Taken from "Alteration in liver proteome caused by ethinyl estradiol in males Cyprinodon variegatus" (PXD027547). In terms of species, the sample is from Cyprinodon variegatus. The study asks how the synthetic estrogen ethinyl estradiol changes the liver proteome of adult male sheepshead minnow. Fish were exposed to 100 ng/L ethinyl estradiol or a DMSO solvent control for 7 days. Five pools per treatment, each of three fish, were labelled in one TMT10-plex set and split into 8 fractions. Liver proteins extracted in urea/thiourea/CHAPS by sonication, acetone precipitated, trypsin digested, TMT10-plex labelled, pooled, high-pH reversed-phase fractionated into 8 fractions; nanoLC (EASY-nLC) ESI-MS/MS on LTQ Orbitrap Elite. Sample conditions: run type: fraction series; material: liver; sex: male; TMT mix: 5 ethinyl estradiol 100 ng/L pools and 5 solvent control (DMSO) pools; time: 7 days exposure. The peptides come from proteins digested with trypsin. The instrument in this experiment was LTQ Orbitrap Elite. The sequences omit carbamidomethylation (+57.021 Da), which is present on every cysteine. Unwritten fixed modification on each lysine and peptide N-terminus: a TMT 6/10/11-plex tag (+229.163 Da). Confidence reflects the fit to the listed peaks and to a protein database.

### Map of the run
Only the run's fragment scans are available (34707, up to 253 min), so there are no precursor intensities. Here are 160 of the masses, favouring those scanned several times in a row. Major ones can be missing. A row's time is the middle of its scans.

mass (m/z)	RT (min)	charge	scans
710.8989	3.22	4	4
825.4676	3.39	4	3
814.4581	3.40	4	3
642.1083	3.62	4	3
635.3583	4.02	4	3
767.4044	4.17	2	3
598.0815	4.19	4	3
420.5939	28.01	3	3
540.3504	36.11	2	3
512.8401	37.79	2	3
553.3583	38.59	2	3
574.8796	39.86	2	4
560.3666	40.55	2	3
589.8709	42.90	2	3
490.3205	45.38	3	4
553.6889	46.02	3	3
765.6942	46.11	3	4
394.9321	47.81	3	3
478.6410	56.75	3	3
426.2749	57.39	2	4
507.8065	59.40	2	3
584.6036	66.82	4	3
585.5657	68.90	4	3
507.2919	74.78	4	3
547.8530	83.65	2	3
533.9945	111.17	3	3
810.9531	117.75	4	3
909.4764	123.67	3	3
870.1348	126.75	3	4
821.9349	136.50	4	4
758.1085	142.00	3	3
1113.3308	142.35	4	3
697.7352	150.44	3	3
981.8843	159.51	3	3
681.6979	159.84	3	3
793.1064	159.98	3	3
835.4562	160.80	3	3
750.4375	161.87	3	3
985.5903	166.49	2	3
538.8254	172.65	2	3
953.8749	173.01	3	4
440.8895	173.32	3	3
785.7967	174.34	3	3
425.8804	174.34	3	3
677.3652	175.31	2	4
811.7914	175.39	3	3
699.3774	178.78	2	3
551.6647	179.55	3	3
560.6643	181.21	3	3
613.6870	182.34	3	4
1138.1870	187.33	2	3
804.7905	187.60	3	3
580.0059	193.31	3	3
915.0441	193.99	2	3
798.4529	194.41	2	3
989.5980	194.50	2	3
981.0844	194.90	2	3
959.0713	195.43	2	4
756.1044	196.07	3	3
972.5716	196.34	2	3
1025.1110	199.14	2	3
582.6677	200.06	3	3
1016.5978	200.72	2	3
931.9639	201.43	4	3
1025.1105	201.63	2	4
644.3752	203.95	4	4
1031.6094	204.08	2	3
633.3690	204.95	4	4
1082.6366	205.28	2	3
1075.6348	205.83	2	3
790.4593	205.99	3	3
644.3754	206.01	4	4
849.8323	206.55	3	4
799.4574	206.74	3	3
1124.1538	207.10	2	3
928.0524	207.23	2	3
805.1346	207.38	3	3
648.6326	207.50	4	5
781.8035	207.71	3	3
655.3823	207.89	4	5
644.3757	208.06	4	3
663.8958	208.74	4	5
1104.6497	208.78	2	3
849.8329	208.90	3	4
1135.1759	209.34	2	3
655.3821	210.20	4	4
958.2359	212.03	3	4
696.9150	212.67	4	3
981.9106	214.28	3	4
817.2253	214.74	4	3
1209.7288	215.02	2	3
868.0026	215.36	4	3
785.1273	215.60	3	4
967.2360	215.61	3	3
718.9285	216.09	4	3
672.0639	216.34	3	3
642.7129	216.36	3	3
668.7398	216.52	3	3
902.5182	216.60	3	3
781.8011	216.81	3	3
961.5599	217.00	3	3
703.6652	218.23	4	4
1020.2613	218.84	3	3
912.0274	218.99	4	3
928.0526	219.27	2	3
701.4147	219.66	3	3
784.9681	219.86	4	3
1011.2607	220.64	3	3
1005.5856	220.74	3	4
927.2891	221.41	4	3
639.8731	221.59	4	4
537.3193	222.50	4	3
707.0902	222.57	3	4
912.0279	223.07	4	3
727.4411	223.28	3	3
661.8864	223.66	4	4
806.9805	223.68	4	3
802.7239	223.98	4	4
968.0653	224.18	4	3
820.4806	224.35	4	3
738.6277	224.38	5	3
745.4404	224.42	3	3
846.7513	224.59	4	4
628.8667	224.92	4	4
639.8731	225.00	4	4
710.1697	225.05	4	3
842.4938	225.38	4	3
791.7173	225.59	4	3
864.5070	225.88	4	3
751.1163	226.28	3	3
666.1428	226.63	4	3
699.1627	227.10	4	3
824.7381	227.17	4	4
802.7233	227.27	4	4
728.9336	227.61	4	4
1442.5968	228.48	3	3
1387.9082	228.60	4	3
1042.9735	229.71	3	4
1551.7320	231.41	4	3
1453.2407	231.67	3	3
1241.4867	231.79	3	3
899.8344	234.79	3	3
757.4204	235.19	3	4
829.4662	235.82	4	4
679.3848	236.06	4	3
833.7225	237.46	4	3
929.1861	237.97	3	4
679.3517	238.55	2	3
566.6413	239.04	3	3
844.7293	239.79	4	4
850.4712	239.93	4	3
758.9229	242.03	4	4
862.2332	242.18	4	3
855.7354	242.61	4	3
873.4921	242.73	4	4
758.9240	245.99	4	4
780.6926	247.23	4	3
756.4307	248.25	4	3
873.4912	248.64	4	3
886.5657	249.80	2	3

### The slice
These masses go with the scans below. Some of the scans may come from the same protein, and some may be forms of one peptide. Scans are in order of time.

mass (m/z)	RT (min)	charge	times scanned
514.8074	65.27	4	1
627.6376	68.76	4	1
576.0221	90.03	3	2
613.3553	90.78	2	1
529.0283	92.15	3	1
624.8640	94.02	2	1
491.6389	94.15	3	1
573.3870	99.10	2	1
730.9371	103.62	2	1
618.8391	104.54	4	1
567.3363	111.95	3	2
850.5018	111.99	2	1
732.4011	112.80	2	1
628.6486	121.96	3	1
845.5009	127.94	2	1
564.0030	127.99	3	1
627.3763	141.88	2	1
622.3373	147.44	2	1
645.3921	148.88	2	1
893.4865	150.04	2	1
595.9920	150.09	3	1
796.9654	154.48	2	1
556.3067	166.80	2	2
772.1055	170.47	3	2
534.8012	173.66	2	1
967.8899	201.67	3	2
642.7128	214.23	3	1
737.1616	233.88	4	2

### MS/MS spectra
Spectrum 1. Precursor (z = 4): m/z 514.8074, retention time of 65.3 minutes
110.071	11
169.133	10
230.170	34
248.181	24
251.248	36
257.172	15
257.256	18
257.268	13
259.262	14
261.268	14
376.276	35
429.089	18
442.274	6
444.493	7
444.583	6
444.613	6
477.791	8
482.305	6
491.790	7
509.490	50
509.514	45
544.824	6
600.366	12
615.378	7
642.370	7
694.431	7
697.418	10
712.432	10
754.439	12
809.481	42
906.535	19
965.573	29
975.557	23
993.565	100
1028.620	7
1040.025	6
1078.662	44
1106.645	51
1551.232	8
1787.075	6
Ranked matches:
* RTQPPPSLPVGPSHK - 0.99
Ion assignments: y1 (376.276), y2^2 (257.172), y3 (600.366), y4 (697.418), y5 (754.439), b3 (615.378), b4 (712.432), b5 (809.481), b6 (906.535), b7 (993.565), b8 (1106.645), b7-H2O (975.557), b8-H2O^2 (544.824), a7 (965.573), a8 (1078.662), imm H (110.071), tag ion (230.170)

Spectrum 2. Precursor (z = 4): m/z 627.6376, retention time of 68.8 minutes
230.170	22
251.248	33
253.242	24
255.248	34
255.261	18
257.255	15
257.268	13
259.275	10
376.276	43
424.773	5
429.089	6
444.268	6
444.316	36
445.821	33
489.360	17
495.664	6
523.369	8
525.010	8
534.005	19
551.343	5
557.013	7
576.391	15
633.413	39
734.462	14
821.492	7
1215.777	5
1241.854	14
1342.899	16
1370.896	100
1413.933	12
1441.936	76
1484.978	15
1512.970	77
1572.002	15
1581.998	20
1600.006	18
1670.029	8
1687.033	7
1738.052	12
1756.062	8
Ranked matches:
* KTKPVEAASSSTGSIK - 0.99
Ion assignments: y1 (376.276), y2 (489.360), y3 (576.391), y4 (633.413), y5 (734.462), y6 (821.492), b3^2 (523.369), b5 (1241.854), b6 (1370.896), b7 (1441.936), b8 (1512.970), b9 (1600.006), b9^3 (534.005), b10 (1687.033), b9-H2O (1581.998), b11-H2O (1756.062), a6 (1342.899), a7 (1413.933), a8 (1484.978), a9 (1572.002), tag ion (230.170)

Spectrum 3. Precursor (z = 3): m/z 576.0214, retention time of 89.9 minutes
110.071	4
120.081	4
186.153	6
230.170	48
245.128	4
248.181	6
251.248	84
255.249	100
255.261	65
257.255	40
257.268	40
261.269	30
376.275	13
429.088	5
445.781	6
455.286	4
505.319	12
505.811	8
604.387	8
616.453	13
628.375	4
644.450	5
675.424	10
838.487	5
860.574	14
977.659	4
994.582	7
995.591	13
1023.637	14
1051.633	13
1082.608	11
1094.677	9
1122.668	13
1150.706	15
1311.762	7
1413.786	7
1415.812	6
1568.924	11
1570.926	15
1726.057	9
Ranked matches:
* GKPFYAVEK - 0.99
Ion assignments: y1 (376.275), y2 (505.319), y3 (604.387), y4 (675.424), y5 (838.487), y7 (1082.608), b2 (644.450), b5 (1051.633), b6 (1122.668), a2 (616.453), a5 (1023.637), a6 (1094.677), prec (1726.057), imm F (120.081), tag ion (230.170)

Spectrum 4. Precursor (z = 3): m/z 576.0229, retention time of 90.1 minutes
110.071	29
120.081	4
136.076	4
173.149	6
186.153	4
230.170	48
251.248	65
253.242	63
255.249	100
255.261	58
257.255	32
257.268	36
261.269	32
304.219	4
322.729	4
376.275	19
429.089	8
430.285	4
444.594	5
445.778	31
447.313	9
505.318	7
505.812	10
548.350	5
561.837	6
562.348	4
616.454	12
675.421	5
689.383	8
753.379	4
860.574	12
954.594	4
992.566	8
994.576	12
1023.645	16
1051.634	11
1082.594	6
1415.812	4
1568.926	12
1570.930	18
The same precursor as scan 3 and at about the same time. Recurring here: scan 3's b5, y1, y2 and y4.
Ranked matches:
* GKPFYAVEK - 0.90
Ion assignments: y1 (376.275), y2 (505.318), y4 (675.421), b2^2 (322.729), b5 (1051.634), b6^2 (561.837), a2 (616.454), a5 (1023.645), imm F (120.081), imm Y (136.076), tag ion (230.170)

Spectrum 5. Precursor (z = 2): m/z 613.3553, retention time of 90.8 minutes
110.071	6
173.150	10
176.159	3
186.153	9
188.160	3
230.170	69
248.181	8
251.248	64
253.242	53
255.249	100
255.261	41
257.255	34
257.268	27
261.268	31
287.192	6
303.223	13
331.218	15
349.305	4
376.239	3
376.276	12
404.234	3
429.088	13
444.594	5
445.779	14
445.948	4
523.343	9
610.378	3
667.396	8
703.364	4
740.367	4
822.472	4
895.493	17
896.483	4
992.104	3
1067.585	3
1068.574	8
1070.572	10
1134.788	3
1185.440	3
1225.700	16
Ranked matches:
* TPMGSFK - 0.90
Ion assignments: y1 (376.276), y2 (523.343), y3 (610.378), y4 (667.396), y6 (895.493), b1 (331.218), b5 (703.364), a1 (303.223), prec (1225.700), tag ion (230.170)

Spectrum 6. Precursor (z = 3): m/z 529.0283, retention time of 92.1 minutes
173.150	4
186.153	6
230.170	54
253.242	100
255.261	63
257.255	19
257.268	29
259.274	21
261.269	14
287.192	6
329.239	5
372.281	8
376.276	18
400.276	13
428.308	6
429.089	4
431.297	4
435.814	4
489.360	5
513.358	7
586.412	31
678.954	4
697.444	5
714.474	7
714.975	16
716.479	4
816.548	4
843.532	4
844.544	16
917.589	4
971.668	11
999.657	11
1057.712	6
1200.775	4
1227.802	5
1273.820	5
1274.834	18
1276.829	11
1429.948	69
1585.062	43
Ranked matches:
* GLIKEPLK - 0.98
Ion assignments: y1 (376.276), y2 (489.360), y3 (586.412), b1 (287.192), b2 (400.276), b3 (513.358), b4^2 (435.814), b5 (999.657), y4-H2O (697.444), a2 (372.281), a5 (971.668), prec (1585.062), tag ion (230.170)

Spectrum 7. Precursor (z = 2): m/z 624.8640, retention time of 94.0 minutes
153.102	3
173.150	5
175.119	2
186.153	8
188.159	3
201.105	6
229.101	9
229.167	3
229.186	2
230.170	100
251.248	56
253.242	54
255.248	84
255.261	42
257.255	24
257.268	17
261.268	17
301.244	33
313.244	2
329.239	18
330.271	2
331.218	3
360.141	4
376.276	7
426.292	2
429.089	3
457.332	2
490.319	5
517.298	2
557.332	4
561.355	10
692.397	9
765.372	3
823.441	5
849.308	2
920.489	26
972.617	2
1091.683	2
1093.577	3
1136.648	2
Ranked matches:
* VPMMANK - 0.95
Ion assignments: y1 (376.276), y2 (490.319), y3 (561.355), y4 (692.397), y5 (823.441), y6 (920.489), b1 (329.239), b2 (426.292), b3 (557.332), a1 (301.244), internal-PMM (360.141), tag ion (230.170)

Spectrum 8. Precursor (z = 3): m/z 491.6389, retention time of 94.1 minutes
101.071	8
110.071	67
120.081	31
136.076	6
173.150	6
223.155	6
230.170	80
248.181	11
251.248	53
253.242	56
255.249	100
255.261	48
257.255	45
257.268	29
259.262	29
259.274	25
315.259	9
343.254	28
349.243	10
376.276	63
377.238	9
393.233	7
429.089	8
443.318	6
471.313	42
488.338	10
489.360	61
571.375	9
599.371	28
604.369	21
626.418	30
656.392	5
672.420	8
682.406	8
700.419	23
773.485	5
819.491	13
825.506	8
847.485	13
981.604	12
Ranked matches:
* IQQTFHLK - 0.99
Ion assignments: y1 (376.276), y2 (489.360), y3 (626.418), y4 (773.485), b1 (343.254), b2 (471.313), b3 (599.371), b4 (700.419), b5 (847.485), b4-H2O (682.406), a1 (315.259), a2 (443.318), a3 (571.375), a4 (672.420), a5 (819.491), imm Q (101.071), imm H (110.071), imm F (120.081), tag ion (230.170)

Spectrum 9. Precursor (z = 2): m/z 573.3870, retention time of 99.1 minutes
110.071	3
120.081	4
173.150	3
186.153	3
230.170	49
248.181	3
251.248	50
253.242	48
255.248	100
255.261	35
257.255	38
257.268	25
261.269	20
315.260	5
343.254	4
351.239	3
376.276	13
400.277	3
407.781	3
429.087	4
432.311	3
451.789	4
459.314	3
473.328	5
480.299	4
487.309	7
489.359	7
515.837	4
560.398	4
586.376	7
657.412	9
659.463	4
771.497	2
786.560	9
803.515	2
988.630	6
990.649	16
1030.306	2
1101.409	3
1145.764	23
Ranked matches:
* LGSVAIK - 0.85
* something else - 0.15
Ion assignments: y1 (376.276), y2 (489.359), y3 (560.398), y4 (659.463), y6 (803.515), b1 (343.254), b2 (400.277), b3 (487.309), b4 (586.376), b5 (657.412), a1 (315.260), a3 (459.314), prec (1145.764), tag ion (230.170)

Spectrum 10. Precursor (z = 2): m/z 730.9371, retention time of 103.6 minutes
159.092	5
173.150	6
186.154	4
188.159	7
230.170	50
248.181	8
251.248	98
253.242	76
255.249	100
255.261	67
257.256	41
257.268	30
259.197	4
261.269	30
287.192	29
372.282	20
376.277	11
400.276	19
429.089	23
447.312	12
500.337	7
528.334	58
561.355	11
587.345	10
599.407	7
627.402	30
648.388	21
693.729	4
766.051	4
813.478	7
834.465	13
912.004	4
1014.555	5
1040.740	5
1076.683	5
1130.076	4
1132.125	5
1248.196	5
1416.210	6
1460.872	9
Ranked matches:
* GIQVWSNAK - 0.99
Ion assignments: y1 (376.277), y2 (447.312), y3 (561.355), y4 (648.388), y5 (834.465), b1 (287.192), b2 (400.276), b3 (528.334), b4 (627.402), b5 (813.478), b7 (1014.555), a1 (259.197), a2 (372.282), a3 (500.337), a4 (599.407), imm W (159.092), tag ion (230.170)

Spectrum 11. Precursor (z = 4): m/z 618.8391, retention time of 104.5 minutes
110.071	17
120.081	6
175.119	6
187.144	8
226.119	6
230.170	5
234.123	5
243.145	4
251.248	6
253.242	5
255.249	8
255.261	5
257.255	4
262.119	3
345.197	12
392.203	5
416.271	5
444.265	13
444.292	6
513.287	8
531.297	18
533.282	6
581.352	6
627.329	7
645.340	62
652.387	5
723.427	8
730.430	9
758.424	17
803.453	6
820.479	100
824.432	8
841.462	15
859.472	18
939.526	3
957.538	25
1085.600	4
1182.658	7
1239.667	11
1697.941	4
Ranked matches:
* DVSNLTINFGPQHPAAHGVLR - 0.99
Ion assignments: y1 (175.119), y4 (444.292), y5 (581.352), y6 (652.387), y7 (723.427), y8 (820.479), y9 (957.538), y10 (1085.600), y11 (1182.658), y12 (1239.667), b1 (345.197), b2 (444.265), b3 (531.297), b4 (645.340), b5 (758.424), b6 (859.472), y8-NH3 (803.453), b3-H2O (513.287), b4-H2O (627.329), b6-H2O (841.462), a2 (416.271), a5 (730.430), internal-PQ (226.119), internal-NF-CO (234.123), internal-NF (262.119), internal-PAAHGV (533.282), imm H (110.071), imm F (120.081), tag ion (230.170)

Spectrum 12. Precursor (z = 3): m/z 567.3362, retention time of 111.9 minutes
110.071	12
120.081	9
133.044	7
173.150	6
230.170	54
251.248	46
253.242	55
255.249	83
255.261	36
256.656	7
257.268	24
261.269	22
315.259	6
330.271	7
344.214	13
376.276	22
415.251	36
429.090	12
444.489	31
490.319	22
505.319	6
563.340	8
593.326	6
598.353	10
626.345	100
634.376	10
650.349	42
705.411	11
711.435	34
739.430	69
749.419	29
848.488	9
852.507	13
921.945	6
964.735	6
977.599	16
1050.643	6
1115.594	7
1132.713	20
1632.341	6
Ranked matches:
* NAPNLLVVCNK - 0.99
Ion assignments: y1 (376.276), y2 (490.319), y3 (650.349), y4 (749.419), y5 (848.488), b1 (344.214), b2 (415.251), b4 (626.345), b5 (739.430), b6 (852.507), b8 (1050.643), a4 (598.353), a5 (711.435), imm C(cam) (133.044), tag ion (230.170)

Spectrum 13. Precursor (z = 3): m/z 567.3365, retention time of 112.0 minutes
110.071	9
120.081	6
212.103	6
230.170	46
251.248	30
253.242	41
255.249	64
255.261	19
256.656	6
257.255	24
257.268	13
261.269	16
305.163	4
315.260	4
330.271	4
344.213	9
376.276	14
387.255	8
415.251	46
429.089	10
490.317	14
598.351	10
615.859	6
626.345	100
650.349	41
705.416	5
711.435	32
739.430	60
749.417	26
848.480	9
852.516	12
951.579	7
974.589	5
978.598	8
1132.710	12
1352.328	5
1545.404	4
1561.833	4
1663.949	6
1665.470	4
The same precursor as scan 12 and at about the same time. The peaks in common include that scan's b4, b5, b6, y1, y2, y3, y4 and y5.
Ranked matches:
* NAPNLLVVCNK - 0.99
Ion assignments: y1 (376.276), y2 (490.317), y3 (650.349), y4 (749.417), y5 (848.480), b1 (344.213), b2 (415.251), b4 (626.345), b5 (739.430), b6 (852.516), b7 (951.579), a2 (387.255), a4 (598.351), a5 (711.435), internal-PN (212.103), tag ion (230.170)

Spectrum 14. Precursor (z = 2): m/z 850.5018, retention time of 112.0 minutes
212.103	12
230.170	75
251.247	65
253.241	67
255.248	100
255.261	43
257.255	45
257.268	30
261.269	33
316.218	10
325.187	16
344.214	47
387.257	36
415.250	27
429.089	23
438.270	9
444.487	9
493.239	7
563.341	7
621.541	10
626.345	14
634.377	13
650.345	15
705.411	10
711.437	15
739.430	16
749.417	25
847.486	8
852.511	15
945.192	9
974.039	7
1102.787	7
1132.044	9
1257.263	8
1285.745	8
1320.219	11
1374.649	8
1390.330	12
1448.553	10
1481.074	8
Same neutral mass as scan 13, in a different charge state and at about the same time. Shared peaks include scan 13's b1, b2, b4, b5, b6, y3 and y4.
Ranked matches:
* NAPNLLVVCNK - 0.99
Ion assignments: y3 (650.345), y4 (749.417), y9 (1285.745), b1 (344.214), b2 (415.250), b4 (626.345), b5 (739.430), b6 (852.511), a1 (316.218), a2 (387.257), a5 (711.437), internal-PNL (325.187), internal-PNLL (438.270), tag ion (230.170)

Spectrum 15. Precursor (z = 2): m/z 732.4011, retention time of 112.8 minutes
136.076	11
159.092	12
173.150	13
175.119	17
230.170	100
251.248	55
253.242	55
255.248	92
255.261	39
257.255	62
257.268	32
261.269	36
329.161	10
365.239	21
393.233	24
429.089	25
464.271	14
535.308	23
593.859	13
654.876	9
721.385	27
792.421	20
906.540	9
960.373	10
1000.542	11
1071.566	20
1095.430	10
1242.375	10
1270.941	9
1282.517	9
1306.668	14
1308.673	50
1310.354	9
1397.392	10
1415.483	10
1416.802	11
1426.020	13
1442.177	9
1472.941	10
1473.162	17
Ranked matches:
* YAAWAAAQINR - 0.99
Ion assignments: y1 (175.119), y9 (1000.542), y10 (1071.566), b1 (393.233), b2 (464.271), b3 (535.308), b4 (721.385), b5 (792.421), a1 (365.239), internal-AAW (329.161), imm Y (136.076), imm W (159.092), tag ion (230.170)

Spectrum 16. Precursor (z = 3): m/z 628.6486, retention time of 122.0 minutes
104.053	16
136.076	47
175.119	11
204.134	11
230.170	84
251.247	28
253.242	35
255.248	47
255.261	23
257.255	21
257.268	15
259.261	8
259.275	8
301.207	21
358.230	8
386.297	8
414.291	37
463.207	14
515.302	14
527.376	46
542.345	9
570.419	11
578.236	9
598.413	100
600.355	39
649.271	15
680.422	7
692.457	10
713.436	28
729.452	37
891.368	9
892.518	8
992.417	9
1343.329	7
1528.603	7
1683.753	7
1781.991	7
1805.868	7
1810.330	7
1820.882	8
Ranked matches:
* ALLAMYTNQADQCR - 0.99
Ion assignments: y1 (175.119), y3 (463.207), y4 (578.236), y5 (649.271), y7 (891.368), y8 (992.417), b1 (301.207), b2 (414.291), b3 (527.376), b4 (598.413), b5 (729.452), b6 (892.518), a2 (386.297), a4 (570.419), imm M (104.053), imm Y (136.076), tag ion (230.170)

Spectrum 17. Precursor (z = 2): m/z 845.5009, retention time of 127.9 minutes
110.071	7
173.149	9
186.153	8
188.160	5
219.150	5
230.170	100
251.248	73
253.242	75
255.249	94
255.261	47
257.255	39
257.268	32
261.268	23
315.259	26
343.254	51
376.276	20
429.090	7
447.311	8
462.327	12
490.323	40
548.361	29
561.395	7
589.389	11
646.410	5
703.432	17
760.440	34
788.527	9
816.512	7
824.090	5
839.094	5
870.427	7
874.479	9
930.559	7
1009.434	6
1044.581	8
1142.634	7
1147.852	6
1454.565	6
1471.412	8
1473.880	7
Ranked matches:
* IFVGGLNPDTAK - 0.99
Ion assignments: y1 (376.276), y2 (447.311), y3 (548.361), y5 (760.440), y6 (874.479), y8 (1044.581), b1 (343.254), b2 (490.323), b3 (589.389), b4 (646.410), b5 (703.432), b6 (816.512), b7 (930.559), b9 (1142.634), a1 (315.259), a2 (462.327), a3 (561.395), tag ion (230.170)

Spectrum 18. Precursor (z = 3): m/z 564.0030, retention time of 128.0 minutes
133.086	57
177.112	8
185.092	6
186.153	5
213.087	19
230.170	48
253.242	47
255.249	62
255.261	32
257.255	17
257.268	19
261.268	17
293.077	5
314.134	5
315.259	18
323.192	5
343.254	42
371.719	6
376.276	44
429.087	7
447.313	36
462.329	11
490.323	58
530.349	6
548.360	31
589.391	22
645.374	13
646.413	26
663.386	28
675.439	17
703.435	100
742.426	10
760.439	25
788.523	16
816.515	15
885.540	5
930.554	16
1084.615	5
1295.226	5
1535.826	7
The same neutral mass as scan 17, at another charge and at about the same time. Shared peaks include scan 17's b4, b5, b6, b7, y1, y2, y3 and y5.
Ranked matches:
* IFVGGLNPDTAK - 0.99
Ion assignments: y1 (376.276), y2 (447.313), y3 (548.360), y4 (663.386), y5 (760.439), b1 (343.254), b2 (490.323), b3 (589.391), b4 (646.413), b5 (703.435), b6 (816.515), b7 (930.554), y3-H2O (530.349), y4-H2O (645.374), y4-H2O^2 (323.192), y5-H2O (742.426), y5-H2O^2 (371.719), a1 (315.259), a2 (462.329), a5 (675.439), a6 (788.523), internal-PD-CO (185.092), internal-PD (213.087), internal-PDT (314.134), tag ion (230.170)

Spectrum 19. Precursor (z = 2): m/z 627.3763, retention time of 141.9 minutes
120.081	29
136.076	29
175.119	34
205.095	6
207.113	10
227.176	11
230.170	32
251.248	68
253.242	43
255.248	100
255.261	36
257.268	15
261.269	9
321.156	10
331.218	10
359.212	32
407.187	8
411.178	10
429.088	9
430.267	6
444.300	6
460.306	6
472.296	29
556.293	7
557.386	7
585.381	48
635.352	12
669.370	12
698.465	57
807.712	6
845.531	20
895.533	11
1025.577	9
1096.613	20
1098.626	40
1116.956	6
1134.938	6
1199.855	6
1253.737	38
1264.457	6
Ranked matches:
* EIILFAYR - 0.99
Ion assignments: y1 (175.119), y4 (556.293), y5 (669.370), y7 (895.533), b1 (359.212), b2 (472.296), b3 (585.381), b4 (698.465), b5 (845.531), y2-NH3 (321.156), a1 (331.218), a2 (444.300), a3 (557.386), prec (1253.737), imm F (120.081), imm Y (136.076), tag ion (230.170)

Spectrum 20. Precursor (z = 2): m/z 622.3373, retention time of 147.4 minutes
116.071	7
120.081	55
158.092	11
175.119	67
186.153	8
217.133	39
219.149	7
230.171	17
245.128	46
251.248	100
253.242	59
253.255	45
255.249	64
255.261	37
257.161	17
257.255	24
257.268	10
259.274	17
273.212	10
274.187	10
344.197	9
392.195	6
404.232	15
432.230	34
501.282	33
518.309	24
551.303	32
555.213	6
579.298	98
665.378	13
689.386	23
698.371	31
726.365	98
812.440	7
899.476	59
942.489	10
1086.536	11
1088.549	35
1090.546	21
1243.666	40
Ranked matches:
* DSFFPFVR - 0.99
Ion assignments: y1 (175.119), y2 (274.187), y4 (518.309), y5 (665.378), y6 (812.440), y7 (899.476), b2 (432.230), b3 (579.298), b4 (726.365), y1-NH3 (158.092), y2-NH3 (257.161), y4-NH3 (501.282), a2 (404.232), a3 (551.303), a4 (698.371), prec (1243.666), internal-FP-CO (217.133), internal-FP (245.128), internal-PFV (344.197), internal-FFP (392.195), imm F (120.081), tag ion (230.171)

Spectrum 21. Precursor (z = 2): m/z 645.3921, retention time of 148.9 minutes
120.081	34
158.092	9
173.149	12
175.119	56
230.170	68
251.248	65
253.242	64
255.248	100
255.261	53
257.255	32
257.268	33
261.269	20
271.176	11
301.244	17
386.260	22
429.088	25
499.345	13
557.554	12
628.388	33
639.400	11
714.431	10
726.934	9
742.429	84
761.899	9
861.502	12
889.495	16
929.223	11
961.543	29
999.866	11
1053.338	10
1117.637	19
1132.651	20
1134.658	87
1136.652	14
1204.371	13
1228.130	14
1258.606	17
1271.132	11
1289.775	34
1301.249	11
Ranked matches:
* VGLENFLLR - 0.99
Ion assignments: y1 (175.119), y8 (961.543), b2 (386.260), b3 (499.345), b4 (628.388), b5 (742.429), b6 (889.495), y1-NH3 (158.092), y2-NH3 (271.176), a1 (301.244), a5 (714.431), a6 (861.502), prec (1289.775), imm F (120.081), tag ion (230.170)

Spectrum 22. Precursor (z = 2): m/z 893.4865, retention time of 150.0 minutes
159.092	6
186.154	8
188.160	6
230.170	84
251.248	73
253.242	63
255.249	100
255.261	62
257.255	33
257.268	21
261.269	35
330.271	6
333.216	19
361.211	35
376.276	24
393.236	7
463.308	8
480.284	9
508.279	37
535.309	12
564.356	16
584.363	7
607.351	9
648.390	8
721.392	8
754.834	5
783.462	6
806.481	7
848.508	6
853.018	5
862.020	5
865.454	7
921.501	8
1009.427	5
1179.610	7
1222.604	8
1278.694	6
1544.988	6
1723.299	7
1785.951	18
Ranked matches:
* MFVGGLSWDTSK - 0.99
Ion assignments: y1 (376.276), y2 (463.308), y3 (564.356), y5 (865.454), y9 (1179.610), y10 (1278.694), b1 (361.211), b2 (508.279), b3 (607.351), b5 (721.392), b7 (921.501), b9 (1222.604), a1 (333.216), a2 (480.284), prec (1785.951), imm W (159.092), tag ion (230.170)

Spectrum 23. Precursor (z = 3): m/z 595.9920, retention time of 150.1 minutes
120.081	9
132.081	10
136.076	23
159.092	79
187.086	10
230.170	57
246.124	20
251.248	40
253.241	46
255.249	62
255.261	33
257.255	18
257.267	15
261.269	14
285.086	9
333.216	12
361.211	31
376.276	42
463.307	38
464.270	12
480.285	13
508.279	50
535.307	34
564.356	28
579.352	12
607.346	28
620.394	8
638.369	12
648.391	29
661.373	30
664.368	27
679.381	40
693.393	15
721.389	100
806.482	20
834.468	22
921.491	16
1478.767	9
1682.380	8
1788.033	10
The same neutral mass as scan 22, in a different charge state and at about the same time. Shared peaks include scan 22's b1, b2, b3, b5, y1, y2 and y3.
Ranked matches:
* MFVGGLSWDTSK - 0.99
Ion assignments: y1 (376.276), y2 (463.307), y3 (564.356), y4 (679.381), b1 (361.211), b2 (508.279), b3 (607.346), b4 (664.368), b5 (721.389), b6 (834.468), y4-H2O (661.373), a1 (333.216), a2 (480.285), a3 (579.352), a5 (693.393), a6 (806.482), imm F (120.081), imm W (159.092), tag ion (230.170)

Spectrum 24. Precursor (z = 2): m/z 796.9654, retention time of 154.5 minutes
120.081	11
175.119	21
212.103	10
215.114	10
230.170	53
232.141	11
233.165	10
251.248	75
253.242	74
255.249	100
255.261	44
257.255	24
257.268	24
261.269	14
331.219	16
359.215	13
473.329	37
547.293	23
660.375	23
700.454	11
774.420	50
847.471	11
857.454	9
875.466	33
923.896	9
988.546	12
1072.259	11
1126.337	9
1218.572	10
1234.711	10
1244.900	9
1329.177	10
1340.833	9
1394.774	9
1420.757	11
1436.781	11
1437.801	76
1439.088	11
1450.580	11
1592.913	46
Ranked matches:
* ESTLNTLLFIGR - 0.99
Ion assignments: y1 (175.119), y2 (232.141), y11 (1234.711), b1 (359.215), b3 (547.293), b4 (660.375), b5 (774.420), b6 (875.466), b7 (988.546), y2-NH3 (215.114), b6-H2O (857.454), a1 (331.219), a6 (847.471), prec (1592.913), imm F (120.081), tag ion (230.170)

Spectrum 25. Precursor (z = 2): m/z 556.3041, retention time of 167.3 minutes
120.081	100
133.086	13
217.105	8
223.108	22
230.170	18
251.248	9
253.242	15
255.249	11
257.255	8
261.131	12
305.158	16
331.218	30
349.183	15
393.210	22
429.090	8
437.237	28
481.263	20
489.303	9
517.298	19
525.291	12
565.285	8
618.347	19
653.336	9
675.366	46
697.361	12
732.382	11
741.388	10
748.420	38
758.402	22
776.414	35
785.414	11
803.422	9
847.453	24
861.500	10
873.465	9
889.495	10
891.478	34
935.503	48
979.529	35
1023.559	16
Ranked matches:
* TWTGTLFG - 0.98
Ion assignments: y2 (223.108), y4 (437.237), b1 (331.218), b2 (517.298), b3 (618.347), b4 (675.366), b5 (776.414), b6 (889.495), b5-H2O (758.402), a2 (489.303), a5 (748.420), a6 (861.500), imm F (120.081), tag ion (230.170)

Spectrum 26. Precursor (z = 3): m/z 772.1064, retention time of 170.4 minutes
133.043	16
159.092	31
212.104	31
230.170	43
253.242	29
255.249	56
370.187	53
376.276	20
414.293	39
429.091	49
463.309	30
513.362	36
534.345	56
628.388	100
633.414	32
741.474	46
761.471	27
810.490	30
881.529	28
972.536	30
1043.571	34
Ranked matches:
* ALVDLCAAPGGWLQVASK - 0.99
Ion assignments: y1 (376.276), y2 (463.309), y3 (534.345), y4 (633.414), y5 (761.471), b2 (414.293), b3 (513.362), b4 (628.388), b5 (741.474), b7 (972.536), b8 (1043.571), internal-PGG (212.104), imm C(cam) (133.043), imm W (159.092), tag ion (230.170)

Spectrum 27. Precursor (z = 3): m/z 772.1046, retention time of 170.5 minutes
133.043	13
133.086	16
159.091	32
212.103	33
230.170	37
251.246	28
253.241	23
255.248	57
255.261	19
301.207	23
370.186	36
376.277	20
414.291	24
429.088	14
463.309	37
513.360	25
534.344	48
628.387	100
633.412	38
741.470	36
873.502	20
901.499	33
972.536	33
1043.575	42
Same precursor as scan 26 and at about the same time. The peaks in common include scan 26's b4, b5, b7, b8, y1, y2, y3 and y4.
Ranked matches:
* ALVDLCAAPGGWLQVASK - 0.99
Ion assignments: y1 (376.277), y2 (463.309), y3 (534.344), y4 (633.412), b1 (301.207), b2 (414.291), b3 (513.360), b4 (628.387), b5 (741.470), b6 (901.499), b7 (972.536), b8 (1043.575), a6 (873.502), internal-PGG (212.103), imm C(cam) (133.043), imm W (159.091), tag ion (230.170)

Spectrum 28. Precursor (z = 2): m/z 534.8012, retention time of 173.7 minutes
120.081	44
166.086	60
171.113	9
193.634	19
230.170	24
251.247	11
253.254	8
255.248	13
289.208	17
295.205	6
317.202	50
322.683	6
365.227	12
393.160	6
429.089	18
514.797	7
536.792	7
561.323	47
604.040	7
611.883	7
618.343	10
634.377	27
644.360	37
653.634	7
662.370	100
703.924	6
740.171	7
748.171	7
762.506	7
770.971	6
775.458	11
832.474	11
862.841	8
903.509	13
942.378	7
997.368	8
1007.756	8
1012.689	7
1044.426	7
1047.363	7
Ranked matches:
* SPFTLGAF - 0.99
Ion assignments: y1 (166.086), b1 (317.202), b3 (561.323), b4 (662.370), b5 (775.458), b6 (832.474), b7 (903.509), b4-H2O (644.360), a1 (289.208), a4 (634.377), internal-LG (171.113), imm F (120.081), tag ion (230.170)

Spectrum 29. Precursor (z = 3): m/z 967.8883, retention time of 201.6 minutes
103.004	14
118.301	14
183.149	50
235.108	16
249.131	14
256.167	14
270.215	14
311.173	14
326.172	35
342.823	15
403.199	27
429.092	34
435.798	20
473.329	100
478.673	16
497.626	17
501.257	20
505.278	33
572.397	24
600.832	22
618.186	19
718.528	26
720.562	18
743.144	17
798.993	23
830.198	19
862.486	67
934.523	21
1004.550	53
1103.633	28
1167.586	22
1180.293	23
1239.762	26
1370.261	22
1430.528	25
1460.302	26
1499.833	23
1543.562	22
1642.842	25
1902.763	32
Ranked matches:
* IVSFADAAVAPIDFPIAPAYAVPK - 0.90
Ion assignments: y2 (473.329), y3 (572.397), b6 (862.486), b9 (1103.633), b13 (1499.833), internal-PID (326.172), internal-APAY (403.199)

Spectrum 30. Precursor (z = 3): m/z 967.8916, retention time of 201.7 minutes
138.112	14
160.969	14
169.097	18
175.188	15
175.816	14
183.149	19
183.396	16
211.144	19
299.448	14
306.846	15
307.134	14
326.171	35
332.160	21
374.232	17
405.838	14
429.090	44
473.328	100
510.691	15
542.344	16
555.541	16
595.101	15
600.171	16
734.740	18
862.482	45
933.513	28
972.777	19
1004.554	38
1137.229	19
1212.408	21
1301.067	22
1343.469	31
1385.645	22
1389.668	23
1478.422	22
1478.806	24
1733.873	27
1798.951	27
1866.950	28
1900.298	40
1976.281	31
Ranked matches:
* IVSFADAAVAPIDFPIAPAYAVPK - 0.60
* something else - 0.40
Ion assignments: y2 (473.328), b6 (862.482), b7 (933.513), b8 (1004.554), internal-PID (326.171), internal-PAY (332.160)

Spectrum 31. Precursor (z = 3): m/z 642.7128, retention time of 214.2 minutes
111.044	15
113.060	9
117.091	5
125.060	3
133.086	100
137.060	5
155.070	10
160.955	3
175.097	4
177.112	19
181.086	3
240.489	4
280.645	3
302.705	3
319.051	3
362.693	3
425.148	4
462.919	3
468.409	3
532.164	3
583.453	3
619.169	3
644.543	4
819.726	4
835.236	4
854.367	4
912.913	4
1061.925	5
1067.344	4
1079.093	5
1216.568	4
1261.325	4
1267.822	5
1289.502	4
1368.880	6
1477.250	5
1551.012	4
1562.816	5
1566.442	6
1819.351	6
Ranked matches: no peptide assigned

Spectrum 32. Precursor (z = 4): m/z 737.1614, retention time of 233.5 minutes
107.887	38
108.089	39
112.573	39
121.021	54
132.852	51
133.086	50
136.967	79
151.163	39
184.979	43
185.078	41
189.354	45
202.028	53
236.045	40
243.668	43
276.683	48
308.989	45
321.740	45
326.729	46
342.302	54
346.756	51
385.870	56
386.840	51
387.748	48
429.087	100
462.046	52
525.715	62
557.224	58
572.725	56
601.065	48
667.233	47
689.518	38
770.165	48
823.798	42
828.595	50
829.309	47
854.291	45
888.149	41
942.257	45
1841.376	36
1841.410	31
Ranked matches: not identified

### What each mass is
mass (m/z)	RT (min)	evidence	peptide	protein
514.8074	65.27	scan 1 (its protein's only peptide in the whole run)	RTQPPPSLPVGPSHK	NADH dehydrogenase [ubiquinone] 1 alpha subcomplex subunit 7 (A0A3Q2EG65) (rests on one peptide)
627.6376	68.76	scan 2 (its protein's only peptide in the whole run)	KTKPVEAASSSTGSIK	Cortactin (A0A3Q2DF18) (rests on one peptide)
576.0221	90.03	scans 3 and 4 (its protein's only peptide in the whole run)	GKPFYAVEK	LIM domain containing preferred translocation partner in lipoma (A0A3Q2E7Q4) (rests on one peptide)
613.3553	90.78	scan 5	TPMGSFK	acetyl-CoA C-acetyltransferase (A0A3Q2DB27)
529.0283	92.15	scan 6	GLIKEPLK	Serpin peptidase inhibitor, clade D (heparin cofactor), member 1 (A0A3Q2EFC6)
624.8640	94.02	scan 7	VPMMANK	Serpin peptidase inhibitor, clade D (heparin cofactor), member 1 (A0A3Q2EFC6)
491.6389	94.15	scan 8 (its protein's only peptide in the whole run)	IQQTFHLK	Calpain 5a (A0A3Q2CNS0) (rests on one peptide)
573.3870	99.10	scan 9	LGSVAIK	acetyl-CoA C-acetyltransferase (A0A3Q2DB27)
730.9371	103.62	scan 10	GIQVWSNAK	Sorting nexin 4 (A0A3Q2G300)
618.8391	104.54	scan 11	DVSNLTINFGPQHPAAHGVLR	NADH dehydrogenase [ubiquinone] iron-sulfur protein 2, mitochondrial (A0A3Q2DY08)
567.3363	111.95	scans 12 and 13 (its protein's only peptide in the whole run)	NAPNLLVVCNK	Signal recognition particle receptor subunit beta (A0A3Q2CDM0) (rests on one peptide)
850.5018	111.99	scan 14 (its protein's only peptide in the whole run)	NAPNLLVVCNK	Signal recognition particle receptor subunit beta (A0A3Q2CDM0) (rests on one peptide)
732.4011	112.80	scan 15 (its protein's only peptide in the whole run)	YAAWAAAQINR	ER membrane protein complex subunit 2 (A0A3Q2CWH9) (rests on one peptide)
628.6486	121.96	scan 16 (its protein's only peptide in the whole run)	ALLAMYTNQADQCR	Signal recognition particle subunit SRP72 (A0A3Q2G8N8) (rests on one peptide)
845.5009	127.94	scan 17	IFVGGLNPDTAK	Heterogeneous nuclear ribonucleoprotein A/B (A0A3Q2DCI7)
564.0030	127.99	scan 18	IFVGGLNPDTAK	Heterogeneous nuclear ribonucleoprotein A/B (A0A3Q2DCI7)
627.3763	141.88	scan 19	EIILFAYR	Pentraxin family member (A0A3Q2FKW4)
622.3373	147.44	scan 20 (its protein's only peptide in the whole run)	DSFFPFVR	Galectin (A0A3Q2CVC3) (rests on one peptide)
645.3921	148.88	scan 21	VGLENFLLR	Sorting nexin 4 (A0A3Q2G300)
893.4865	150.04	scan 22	MFVGGLSWDTSK	Heterogeneous nuclear ribonucleoprotein A/B (A0A3Q2DCI7)
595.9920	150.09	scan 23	MFVGGLSWDTSK	Heterogeneous nuclear ribonucleoprotein A/B (A0A3Q2DCI7)
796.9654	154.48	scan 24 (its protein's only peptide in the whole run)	ESTLNTLLFIGR	Antithrombin-III (A0A3Q2DH05) (rests on one peptide)
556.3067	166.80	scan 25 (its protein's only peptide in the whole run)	TWTGTLFG	Alcohol dehydrogenase 1-like (A0A3Q2GMJ4) (rests on one peptide)
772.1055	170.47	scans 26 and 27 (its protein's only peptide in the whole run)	ALVDLCAAPGGWLQVASK	FTSJ3 (rests on one peptide)
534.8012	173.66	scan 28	SPFTLGAF	Pentraxin family member (A0A3Q2FKW4)
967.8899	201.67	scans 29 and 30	IVSFADAAVAPIDFPIAPAYAVPK	acetyl-CoA C-acetyltransferase (A0A3Q2DB27)
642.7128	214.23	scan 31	unassigned	-
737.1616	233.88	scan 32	unassigned	-

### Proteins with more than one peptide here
- Scans 5, 9 and 29: 3 peptides of acetyl-CoA C-acetyltransferase (A0A3Q2DB27). These scans cover residues 43-49, 60-66 and 305-328 of its 420 residues. Scan 30 may belong here too.
- Scans 6 and 7: 2 peptides of Serpin peptidase inhibitor, clade D (heparin cofactor), member 1 (A0A3Q2EFC6). These scans cover residues 278-285 and 329-335 of its 505 residues.
- Scans 10 and 21: 2 peptides of Sorting nexin 4 (A0A3Q2G300). These scans cover residues 144-152 and 424-432 of its 438 residues.
- Scans 17, 18, 22 and 23: 2 peptides of Heterogeneous nuclear ribonucleoprotein A/B (A0A3Q2DCI7). These scans cover residues 65-76 and 149-160 of its 321 residues.
- Scans 19 and 28: 2 peptides of Pentraxin family member (A0A3Q2FKW4). These scans cover residues 56-63 and 78-85 of its 235 residues.